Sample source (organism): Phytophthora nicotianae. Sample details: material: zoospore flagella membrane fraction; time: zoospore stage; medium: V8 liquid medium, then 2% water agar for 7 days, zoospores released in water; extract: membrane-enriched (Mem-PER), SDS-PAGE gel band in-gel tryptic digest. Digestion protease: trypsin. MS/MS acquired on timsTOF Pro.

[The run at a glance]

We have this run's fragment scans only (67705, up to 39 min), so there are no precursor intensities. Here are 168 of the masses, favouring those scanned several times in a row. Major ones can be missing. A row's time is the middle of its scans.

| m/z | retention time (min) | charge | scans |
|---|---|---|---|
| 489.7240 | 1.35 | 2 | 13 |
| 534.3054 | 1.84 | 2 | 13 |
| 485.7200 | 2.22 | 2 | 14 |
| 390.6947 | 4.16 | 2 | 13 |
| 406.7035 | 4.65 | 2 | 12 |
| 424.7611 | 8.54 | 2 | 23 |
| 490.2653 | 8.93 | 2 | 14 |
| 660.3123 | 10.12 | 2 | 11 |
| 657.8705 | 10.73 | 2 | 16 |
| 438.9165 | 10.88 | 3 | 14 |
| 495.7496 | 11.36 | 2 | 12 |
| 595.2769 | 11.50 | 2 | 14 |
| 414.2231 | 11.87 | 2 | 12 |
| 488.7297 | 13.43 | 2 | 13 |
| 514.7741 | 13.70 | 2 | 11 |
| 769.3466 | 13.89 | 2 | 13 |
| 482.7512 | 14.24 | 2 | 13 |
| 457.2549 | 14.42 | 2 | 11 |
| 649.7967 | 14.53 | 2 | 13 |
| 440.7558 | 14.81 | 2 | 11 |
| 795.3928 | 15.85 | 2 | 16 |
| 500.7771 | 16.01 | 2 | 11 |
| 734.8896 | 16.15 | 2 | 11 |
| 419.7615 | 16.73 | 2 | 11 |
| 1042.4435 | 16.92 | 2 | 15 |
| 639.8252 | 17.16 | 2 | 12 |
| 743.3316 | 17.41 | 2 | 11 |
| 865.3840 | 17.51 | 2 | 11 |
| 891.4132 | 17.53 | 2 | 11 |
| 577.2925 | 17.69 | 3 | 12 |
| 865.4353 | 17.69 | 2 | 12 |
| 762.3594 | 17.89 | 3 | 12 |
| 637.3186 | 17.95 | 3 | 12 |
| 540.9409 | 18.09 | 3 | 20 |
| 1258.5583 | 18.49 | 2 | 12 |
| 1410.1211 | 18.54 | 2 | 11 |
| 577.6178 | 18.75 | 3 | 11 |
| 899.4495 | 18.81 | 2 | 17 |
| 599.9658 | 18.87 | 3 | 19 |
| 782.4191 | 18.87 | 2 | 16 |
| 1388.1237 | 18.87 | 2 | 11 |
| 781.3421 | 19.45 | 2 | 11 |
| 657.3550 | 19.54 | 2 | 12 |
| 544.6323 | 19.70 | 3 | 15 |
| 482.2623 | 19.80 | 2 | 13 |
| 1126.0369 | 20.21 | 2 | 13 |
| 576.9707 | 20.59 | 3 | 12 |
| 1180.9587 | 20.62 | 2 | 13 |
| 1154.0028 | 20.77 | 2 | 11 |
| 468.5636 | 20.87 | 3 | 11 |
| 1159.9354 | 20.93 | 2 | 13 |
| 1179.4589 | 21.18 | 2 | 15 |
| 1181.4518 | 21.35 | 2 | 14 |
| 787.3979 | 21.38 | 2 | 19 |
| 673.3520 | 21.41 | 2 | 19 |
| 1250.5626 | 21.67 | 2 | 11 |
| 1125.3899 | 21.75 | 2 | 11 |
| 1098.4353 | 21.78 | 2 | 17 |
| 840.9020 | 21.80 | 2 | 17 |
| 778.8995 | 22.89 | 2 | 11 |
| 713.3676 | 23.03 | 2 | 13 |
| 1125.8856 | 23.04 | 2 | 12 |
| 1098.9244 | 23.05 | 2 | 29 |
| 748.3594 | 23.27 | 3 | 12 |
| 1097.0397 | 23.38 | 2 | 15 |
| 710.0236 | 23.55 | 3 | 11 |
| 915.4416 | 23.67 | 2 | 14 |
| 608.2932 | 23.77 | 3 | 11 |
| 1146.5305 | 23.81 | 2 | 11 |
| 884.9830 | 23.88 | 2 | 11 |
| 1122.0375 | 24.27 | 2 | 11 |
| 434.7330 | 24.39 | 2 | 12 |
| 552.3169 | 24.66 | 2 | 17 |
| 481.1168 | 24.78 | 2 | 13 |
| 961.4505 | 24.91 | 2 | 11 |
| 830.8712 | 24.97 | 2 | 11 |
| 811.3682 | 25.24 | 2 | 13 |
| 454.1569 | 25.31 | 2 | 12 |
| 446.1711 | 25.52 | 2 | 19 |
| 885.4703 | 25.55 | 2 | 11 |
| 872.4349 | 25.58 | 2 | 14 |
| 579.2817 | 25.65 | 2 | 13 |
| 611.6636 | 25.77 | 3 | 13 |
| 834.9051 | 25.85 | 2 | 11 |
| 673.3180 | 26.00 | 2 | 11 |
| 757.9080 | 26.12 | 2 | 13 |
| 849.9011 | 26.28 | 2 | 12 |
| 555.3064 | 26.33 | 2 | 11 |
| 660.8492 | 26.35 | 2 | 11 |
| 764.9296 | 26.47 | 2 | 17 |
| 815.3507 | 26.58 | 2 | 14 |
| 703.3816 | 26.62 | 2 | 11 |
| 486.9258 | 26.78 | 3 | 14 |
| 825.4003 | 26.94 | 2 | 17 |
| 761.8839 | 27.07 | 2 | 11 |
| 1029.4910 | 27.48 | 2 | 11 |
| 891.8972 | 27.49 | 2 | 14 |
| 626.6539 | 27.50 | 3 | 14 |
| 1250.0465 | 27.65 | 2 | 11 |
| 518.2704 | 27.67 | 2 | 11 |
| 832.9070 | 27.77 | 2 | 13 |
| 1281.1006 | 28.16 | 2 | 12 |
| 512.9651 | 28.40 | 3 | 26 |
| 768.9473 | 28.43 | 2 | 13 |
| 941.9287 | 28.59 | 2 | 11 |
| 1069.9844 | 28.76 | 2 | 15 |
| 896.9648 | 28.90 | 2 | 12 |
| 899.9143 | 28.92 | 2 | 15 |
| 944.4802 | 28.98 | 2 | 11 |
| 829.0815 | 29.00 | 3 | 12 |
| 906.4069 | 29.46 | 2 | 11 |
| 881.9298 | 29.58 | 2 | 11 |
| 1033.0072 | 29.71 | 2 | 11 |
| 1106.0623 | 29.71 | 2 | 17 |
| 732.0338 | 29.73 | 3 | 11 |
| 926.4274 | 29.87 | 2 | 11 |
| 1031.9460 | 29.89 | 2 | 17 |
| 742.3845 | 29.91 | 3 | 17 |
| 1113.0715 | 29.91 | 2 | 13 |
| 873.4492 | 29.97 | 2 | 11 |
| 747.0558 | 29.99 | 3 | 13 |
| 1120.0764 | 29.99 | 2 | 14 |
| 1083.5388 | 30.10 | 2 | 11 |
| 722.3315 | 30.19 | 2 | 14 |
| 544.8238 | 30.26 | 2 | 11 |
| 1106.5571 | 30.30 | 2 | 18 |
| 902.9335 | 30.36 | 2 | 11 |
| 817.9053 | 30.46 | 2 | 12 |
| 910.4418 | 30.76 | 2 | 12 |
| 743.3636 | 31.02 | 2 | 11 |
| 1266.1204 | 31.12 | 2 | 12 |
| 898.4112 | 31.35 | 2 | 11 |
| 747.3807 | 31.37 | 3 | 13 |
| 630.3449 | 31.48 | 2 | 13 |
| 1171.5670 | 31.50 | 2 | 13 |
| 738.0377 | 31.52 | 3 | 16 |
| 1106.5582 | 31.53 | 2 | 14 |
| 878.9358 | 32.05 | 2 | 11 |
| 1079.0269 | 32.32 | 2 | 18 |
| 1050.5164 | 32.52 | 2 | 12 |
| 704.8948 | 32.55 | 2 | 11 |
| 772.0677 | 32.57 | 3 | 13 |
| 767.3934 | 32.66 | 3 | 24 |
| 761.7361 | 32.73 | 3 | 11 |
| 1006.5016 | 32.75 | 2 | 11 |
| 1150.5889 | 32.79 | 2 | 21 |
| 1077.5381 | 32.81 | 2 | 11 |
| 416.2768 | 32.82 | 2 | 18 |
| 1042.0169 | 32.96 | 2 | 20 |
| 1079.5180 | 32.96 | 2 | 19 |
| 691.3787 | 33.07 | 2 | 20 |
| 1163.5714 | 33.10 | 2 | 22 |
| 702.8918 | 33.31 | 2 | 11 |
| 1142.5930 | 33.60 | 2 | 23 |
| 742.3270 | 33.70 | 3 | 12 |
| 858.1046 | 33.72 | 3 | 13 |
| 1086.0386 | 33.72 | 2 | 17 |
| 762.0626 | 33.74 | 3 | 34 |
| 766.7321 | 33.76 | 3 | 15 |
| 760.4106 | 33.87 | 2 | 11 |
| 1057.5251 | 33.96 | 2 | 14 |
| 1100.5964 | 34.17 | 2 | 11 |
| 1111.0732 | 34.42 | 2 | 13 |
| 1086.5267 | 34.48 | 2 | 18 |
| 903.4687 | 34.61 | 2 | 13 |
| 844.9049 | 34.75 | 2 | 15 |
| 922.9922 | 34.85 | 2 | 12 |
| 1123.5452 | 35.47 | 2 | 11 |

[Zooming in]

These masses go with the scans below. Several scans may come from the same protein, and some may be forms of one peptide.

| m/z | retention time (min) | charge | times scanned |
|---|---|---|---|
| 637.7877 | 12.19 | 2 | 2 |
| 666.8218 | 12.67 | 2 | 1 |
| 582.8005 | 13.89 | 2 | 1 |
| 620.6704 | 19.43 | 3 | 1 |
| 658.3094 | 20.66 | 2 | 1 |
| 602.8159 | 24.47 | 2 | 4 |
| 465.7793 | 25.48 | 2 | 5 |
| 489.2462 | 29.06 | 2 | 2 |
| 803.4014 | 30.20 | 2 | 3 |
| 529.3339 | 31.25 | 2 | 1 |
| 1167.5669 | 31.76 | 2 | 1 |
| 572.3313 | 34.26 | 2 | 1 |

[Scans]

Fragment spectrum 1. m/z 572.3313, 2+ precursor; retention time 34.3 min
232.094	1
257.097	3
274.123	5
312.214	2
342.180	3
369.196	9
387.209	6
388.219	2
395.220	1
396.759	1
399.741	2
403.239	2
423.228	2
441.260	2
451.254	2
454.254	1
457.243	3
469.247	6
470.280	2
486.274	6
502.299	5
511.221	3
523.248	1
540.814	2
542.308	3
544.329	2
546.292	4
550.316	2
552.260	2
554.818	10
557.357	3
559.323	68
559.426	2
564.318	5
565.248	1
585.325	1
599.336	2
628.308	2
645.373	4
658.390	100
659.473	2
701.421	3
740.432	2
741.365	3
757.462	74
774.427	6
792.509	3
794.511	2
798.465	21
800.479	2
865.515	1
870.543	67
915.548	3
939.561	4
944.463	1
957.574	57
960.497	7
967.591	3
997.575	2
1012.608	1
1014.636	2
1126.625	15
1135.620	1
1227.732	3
What each peak is: 274.123: b2 | 369.196: b3-18 | 387.209: b3 | 470.280: y9-18^2 | 486.274: b4 | 502.299: y4 | 559.323: y5 | 658.390: y6 | 740.432: y7-17 | 757.462: y7 | 870.543: y8 | 939.561: y9-18 | 957.574: y9
Proposed peptide: WSLVVGDIVR
Assignment confidence: firm
Source protein: Calcium-transporting ATPase (AM587_10009303, W2JB51)

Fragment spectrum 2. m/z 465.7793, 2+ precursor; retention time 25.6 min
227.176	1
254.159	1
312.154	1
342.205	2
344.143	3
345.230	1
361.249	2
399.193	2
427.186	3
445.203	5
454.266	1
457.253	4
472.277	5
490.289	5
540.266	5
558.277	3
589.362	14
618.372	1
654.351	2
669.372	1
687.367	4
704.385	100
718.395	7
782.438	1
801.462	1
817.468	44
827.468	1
What each peak is: 227.176: b2 | 342.205: b3 | 361.249: y3 | 472.277: y4-18 | 490.289: y4 | 589.362: y5 | 687.367: y6-17 | 704.385: y6 | 817.468: y7
Proposed peptide: LLDVETLK
Assignment confidence: firm
Source protein: Eukaryotic translation initiation factor 3 subunit I (AM587_10008648, W2H1E1)

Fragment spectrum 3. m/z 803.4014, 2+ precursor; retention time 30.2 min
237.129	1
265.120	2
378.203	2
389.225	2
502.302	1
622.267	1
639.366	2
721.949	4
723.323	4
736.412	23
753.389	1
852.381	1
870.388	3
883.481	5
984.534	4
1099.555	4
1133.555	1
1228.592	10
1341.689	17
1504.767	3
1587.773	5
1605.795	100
What each peak is: 265.120: b2 | 378.203: b3 | 502.302: y4 | 622.267: b5 | 639.366: y5 | 723.323: b6 | 736.412: y6 | 852.381: b7-18 | 870.388: b7 | 883.481: y7 | 984.534: y8 | 1099.555: y9 | 1228.592: y10 | 1341.689: y11 | 1504.767: y12 | 1605.795: precursor
Proposed peptide: TYLEDTFPHLVDR
Assignment confidence: firm
Source protein: Selenoprotein T (L915_04681, W2HB54)

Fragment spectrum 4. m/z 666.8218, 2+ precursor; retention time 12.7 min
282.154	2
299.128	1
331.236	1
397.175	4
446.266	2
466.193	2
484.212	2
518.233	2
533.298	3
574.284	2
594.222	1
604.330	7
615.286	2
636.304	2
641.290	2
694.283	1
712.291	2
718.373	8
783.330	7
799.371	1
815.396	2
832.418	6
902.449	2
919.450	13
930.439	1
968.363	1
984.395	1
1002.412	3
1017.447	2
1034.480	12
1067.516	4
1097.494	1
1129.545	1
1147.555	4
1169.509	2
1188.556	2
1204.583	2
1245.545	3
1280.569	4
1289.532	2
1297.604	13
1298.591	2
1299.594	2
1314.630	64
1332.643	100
What each peak is: 331.236: y3 | 397.175: b4-17 | 446.266: y4 | 484.212: b5-17 | 533.298: y5 | 574.284: y11^2 | 604.330: y6 | 712.291: b7-17 | 718.373: y7 | 783.330: b8-17 | 815.396: y8-17 | 832.418: y8 | 919.450: y9 | 984.395: b10-18 | 1002.412: b10 | 1017.447: y10-17 | 1034.480: y10 | 1097.494: b11-18 | 1129.545: y11-18 | 1147.555: y11 | 1169.509: b12-17 | 1204.583: y12 | 1332.643: precursor
Proposed peptide: QGLDSNNASDLAK
Assignment confidence: firm
Source protein: Calcium-transporting ATPase (AM587_10009303, W2JB51)

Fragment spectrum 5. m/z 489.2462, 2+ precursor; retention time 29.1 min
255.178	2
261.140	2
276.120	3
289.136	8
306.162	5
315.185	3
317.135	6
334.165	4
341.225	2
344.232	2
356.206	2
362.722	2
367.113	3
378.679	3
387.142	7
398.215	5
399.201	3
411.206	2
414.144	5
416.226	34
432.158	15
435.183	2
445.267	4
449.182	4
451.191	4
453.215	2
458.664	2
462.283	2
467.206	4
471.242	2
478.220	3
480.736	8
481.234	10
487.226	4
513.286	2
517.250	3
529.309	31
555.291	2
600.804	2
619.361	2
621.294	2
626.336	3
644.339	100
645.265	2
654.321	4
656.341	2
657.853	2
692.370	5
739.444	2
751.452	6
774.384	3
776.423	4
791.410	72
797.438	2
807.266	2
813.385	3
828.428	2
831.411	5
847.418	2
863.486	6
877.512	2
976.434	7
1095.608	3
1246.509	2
What each peak is: 306.162: a2 | 398.215: y4-18 | 399.201: y4-17 | 416.226: y4 | 449.182: b3 | 480.736: precursor-17^2 | 529.309: y5 | 626.336: y6-18 | 644.339: y6 | 774.384: y7-17 | 791.410: y7
Proposed peptide: WFDIPSGR
Assignment confidence: firm
Source protein: Calcium-transporting ATPase (AM587_10009303, W2JB51)

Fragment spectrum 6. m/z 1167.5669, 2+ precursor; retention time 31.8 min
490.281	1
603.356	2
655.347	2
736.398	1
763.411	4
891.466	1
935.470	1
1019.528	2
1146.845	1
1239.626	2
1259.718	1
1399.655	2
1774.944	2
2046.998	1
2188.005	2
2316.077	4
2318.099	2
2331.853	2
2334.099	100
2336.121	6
What each peak is: 603.356: b5 | 763.411: y6 | 891.466: y7 | 935.470: b8 | 1019.528: y8 | 1239.626: y10 | 1399.655: y11 | 2188.005: b18 | 2334.099: precursor
Proposed peptide: VNILYC[+57.0215]TAC[+57.0215]GYQQNFNQIK
Assignment confidence: good
Source protein: Selenoprotein T (L915_04681, W2HB54)

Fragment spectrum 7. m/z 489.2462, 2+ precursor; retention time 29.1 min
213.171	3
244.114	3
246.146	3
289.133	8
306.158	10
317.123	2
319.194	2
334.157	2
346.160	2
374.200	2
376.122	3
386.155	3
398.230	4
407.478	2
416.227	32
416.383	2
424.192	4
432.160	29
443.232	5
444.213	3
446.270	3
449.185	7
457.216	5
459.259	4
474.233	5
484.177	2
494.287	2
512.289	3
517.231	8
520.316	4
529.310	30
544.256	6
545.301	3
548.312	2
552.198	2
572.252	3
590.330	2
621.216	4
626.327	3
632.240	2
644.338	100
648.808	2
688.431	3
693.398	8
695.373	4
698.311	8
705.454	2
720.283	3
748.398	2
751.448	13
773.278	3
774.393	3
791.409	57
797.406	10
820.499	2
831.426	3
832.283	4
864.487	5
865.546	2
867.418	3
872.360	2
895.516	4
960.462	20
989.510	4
Same precursor as scan 5 and at about the same time. The peaks in common include that scan's b3, y4, y5, y6 and y7.
What each peak is: 306.158: a2 | 334.157: b2 | 416.227: y4 | 449.185: b3 | 512.289: y5-17 | 529.310: y5 | 544.256: b4-18 | 626.327: y6-18 | 644.338: y6 | 791.409: y7
Proposed peptide: WFDIPSGR
Assignment confidence: firm
Source protein: Calcium-transporting ATPase (AM587_10009303, W2JB51)

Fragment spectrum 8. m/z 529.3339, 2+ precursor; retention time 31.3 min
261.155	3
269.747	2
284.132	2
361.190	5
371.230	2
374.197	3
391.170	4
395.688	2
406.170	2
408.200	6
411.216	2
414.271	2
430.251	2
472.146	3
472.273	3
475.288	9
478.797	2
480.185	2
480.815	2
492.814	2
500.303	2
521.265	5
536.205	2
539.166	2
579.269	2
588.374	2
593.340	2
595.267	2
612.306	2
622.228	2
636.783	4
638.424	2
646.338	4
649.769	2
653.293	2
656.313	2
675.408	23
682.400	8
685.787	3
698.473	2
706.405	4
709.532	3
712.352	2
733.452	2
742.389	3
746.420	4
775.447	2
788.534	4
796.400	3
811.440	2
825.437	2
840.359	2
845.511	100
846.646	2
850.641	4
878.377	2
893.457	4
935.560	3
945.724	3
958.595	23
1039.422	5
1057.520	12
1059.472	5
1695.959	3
What each peak is: 261.155: y2 | 371.230: internal-IGLS | 475.288: y4 | 588.374: y5 | 675.408: y6 | 845.511: y8 | 958.595: y9
Proposed peptide: VIGLSLITNK
Assignment confidence: firm
Source protein: Ribonuclease H (AM587_10010817, A0A0W8DI82)

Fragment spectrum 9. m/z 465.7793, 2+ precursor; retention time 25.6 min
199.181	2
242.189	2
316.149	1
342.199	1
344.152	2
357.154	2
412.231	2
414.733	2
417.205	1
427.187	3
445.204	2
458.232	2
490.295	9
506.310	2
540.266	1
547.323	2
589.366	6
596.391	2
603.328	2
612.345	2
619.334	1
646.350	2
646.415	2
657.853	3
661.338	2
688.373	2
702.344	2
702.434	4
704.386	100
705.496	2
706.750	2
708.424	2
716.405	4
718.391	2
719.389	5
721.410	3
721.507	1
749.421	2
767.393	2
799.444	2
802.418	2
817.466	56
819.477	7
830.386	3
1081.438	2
The same precursor as scan 2 and at about the same time. The peaks in common include that scan's b3, y4, y5, y6 and y7.
What each peak is: 199.181: a2 | 242.189: y2-18 | 342.199: b3 | 490.295: y4 | 589.366: y5 | 704.386: y6 | 799.444: y7-18 | 817.466: y7
Proposed peptide: LLDVETLK
Assignment confidence: good
Source protein: Eukaryotic translation initiation factor 3 subunit I (AM587_10008648, W2H1E1)

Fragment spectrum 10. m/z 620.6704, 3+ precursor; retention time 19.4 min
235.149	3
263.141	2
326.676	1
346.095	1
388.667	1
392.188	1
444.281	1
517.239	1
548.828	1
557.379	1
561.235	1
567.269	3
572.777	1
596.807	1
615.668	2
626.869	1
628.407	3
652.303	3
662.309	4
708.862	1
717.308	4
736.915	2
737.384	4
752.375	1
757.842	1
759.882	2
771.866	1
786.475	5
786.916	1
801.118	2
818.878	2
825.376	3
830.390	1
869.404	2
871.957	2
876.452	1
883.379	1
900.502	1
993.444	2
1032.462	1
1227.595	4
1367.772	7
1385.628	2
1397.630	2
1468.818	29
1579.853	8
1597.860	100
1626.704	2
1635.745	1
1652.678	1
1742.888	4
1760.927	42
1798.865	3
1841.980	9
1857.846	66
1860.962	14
What each peak is: 263.141: b2 | 392.188: b3 | 444.281: y4 | 548.828: y11^2 | 572.777: b10-17^2 | 626.869: y12^2 | 628.407: y6 | 708.862: b13^2 | 752.375: b14^2 | 786.475: y8 | 871.957: y16-18^2 | 900.502: y9 | 1367.772: y13 | 1468.818: y14 | 1579.853: y15-18 | 1597.860: y15 | 1742.888: y16-18 | 1760.927: y16
Proposed peptide: VYETDRPVNSAAISPIK
Assignment confidence: firm
Source protein: Eukaryotic translation initiation factor 3 subunit I (AM587_10008648, W2H1E1)

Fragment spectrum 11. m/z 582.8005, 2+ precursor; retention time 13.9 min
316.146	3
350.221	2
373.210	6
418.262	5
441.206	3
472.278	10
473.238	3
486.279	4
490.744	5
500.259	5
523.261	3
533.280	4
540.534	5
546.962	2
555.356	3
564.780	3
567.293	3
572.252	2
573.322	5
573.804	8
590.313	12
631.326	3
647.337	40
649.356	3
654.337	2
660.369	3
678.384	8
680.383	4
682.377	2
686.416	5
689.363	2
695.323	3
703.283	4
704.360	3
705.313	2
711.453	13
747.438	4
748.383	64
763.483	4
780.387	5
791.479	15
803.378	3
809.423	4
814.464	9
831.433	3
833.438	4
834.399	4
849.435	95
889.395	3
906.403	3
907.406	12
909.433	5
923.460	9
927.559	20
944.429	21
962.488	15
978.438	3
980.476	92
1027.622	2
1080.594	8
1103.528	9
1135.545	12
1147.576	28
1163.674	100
What each peak is: 418.262: y4 | 490.744: y10^2 | 500.259: b5-18 | 573.804: precursor-18^2 | 590.313: y6 | 647.337: y7 | 748.383: y8 | 831.433: y9-18 | 849.435: y9 | 980.476: y10
Proposed peptide: AIMTTGGDGTIK
Assignment confidence: good
Source protein: Eukaryotic translation initiation factor 3 subunit I (AM587_10008648, W2H1E1)

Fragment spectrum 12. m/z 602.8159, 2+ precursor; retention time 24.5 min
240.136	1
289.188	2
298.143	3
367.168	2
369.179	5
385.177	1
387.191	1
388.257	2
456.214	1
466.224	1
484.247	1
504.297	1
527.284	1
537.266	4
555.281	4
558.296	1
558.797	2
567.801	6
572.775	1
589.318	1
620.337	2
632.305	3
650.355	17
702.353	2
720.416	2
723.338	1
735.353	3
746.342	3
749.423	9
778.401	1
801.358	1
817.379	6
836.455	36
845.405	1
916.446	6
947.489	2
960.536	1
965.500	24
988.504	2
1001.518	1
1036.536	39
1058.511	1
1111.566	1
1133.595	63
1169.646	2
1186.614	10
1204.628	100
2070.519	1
What each peak is: 240.136: b3 | 289.188: y3 | 298.143: internal-PAE | 369.179: b4 | 385.177: internal-PAES | 387.191: internal-AESV | 388.257: y4 | 456.214: b5 | 484.247: internal-PAESV | 527.284: a6 | 537.266: b6-18 | 555.281: b6 | 558.296: y11-18^2 | 650.355: y6 | 702.353: b7 | 749.423: y7 | 817.379: b8 | 836.455: y8 | 916.446: b9 | 947.489: y9-18 | 965.500: y9 | 1036.536: y10 | 1133.595: y11 | 1204.628: precursor
Proposed peptide: APAESVFDVAAK
Assignment confidence: firm
Source protein: Selenoprotein T (L915_04681, W2HB54)

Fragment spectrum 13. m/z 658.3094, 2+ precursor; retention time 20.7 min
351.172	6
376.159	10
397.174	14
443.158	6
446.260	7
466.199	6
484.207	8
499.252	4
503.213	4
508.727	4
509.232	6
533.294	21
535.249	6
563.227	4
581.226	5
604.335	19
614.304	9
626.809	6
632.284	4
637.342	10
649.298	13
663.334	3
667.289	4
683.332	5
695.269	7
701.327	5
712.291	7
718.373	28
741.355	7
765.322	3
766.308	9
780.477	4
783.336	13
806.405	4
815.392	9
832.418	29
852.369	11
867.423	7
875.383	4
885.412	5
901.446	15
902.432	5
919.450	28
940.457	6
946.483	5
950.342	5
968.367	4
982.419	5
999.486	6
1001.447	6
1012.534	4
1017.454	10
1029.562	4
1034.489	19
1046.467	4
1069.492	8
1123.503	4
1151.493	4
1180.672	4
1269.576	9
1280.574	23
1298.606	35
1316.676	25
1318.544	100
Relative to scan 4, the neutral mass is about 17.02 Da lighter. Shared peaks include that scan's y4, y5, y6, y7, y8, y9 and y10.
What each peak is: 351.172: y7-17^2 | 397.174: b4 | 446.260: y4 | 466.199: b5-18 | 484.207: b5 | 508.727: y10-18^2 | 509.232: y10-17^2 | 533.294: y5 | 581.226: b6-17 | 604.335: y6 | 649.298: precursor-18^2 | 695.269: b7-17 | 712.291: b7 | 718.373: y7 | 765.322: b8-18 | 766.308: b8-17 | 783.336: b8 | 815.392: y8-17 | 832.418: y8 | 901.446: y9-18 | 902.432: y9-17 | 919.450: y9 | 968.367: b10-17 | 1017.454: y10-17 | 1034.489: y10 | 1151.493: b12-18
Proposed peptide: [-17.0265]-QGLDSNNASDLAK
Assignment confidence: firm
Source protein: Calcium-transporting ATPase (AM587_10009303, W2JB51)

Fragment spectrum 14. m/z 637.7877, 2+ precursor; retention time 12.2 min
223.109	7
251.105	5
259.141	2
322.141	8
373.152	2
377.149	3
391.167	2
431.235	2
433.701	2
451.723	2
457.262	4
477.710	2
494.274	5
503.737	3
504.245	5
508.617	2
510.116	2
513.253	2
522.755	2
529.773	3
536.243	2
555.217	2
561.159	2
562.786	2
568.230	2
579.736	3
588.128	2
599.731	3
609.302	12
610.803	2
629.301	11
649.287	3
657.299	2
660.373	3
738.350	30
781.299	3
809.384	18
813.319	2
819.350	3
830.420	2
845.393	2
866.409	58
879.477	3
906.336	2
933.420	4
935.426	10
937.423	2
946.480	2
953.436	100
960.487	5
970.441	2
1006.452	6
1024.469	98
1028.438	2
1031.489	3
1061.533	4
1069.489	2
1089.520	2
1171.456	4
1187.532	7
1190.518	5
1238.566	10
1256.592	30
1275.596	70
What each peak is: 223.109: a2 | 251.105: b2 | 322.141: b3 | 391.167: b4-18 | 433.701: y8^2 | 494.274: y4 | 503.737: y10-18^2 | 609.302: y5 | 738.350: y6 | 781.299: b8 | 809.384: y7 | 866.409: y8 | 935.426: y9-18 | 953.436: y9 | 1006.452: y10-18 | 1024.469: y10 | 1187.532: y11
Proposed peptide: SYASGAEDGYVR
Assignment confidence: firm
Source protein: Eukaryotic translation initiation factor 3 subunit I (AM587_10008648, W2H1E1)

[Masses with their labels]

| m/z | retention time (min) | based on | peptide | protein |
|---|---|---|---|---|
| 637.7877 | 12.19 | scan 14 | SYASGAEDGYVR | Eukaryotic translation initiation factor 3 subunit I (W2H1E1) |
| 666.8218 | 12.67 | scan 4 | QGLDSNNASDLAK | Calcium-transporting ATPase (W2JB51) |
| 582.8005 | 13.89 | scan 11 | AIMTTGGDGTIK | Eukaryotic translation initiation factor 3 subunit I (W2H1E1) |
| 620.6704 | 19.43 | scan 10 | VYETDRPVNSAAISPIK | Eukaryotic translation initiation factor 3 subunit I (W2H1E1) |
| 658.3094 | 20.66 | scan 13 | [-17.0265]-QGLDSNNASDLAK | Calcium-transporting ATPase (W2JB51) |
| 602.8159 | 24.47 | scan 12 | APAESVFDVAAK | Selenoprotein T (W2HB54) |
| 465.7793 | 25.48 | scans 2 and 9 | LLDVETLK | Eukaryotic translation initiation factor 3 subunit I (W2H1E1) |
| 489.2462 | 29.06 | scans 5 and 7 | WFDIPSGR | Calcium-transporting ATPase (W2JB51) |
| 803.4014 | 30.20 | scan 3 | TYLEDTFPHLVDR | Selenoprotein T (W2HB54) |
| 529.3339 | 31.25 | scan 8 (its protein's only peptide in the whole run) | VIGLSLITNK | Ribonuclease H (A0A0W8DI82) (rests on one peptide) |
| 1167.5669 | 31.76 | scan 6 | VNILYC[+57.0215]TAC[+57.0215]GYQQNFNQIK | Selenoprotein T (W2HB54) |
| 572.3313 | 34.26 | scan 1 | WSLVVGDIVR | Calcium-transporting ATPase (W2JB51) |

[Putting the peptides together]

- Scans 1, 4, 5, 7 and 13: 3 peptides of Calcium-transporting ATPase (AM587_10009303, W2JB51). These scans cover residues 45-57, 167-176 and 892-899 of its 1067 residues.
- Scans 2, 9, 10, 11 and 14: 4 peptides of Eukaryotic translation initiation factor 3 subunit I (AM587_10008648, W2H1E1). These scans cover residues 162-173, 216-223, 227-243 and 301-312 of its 327 residues.
- Scans 3, 6 and 12: 3 peptides of Selenoprotein T (L915_04681, W2HB54). These scans cover residues 28-39 and 60-91 of its 207 residues.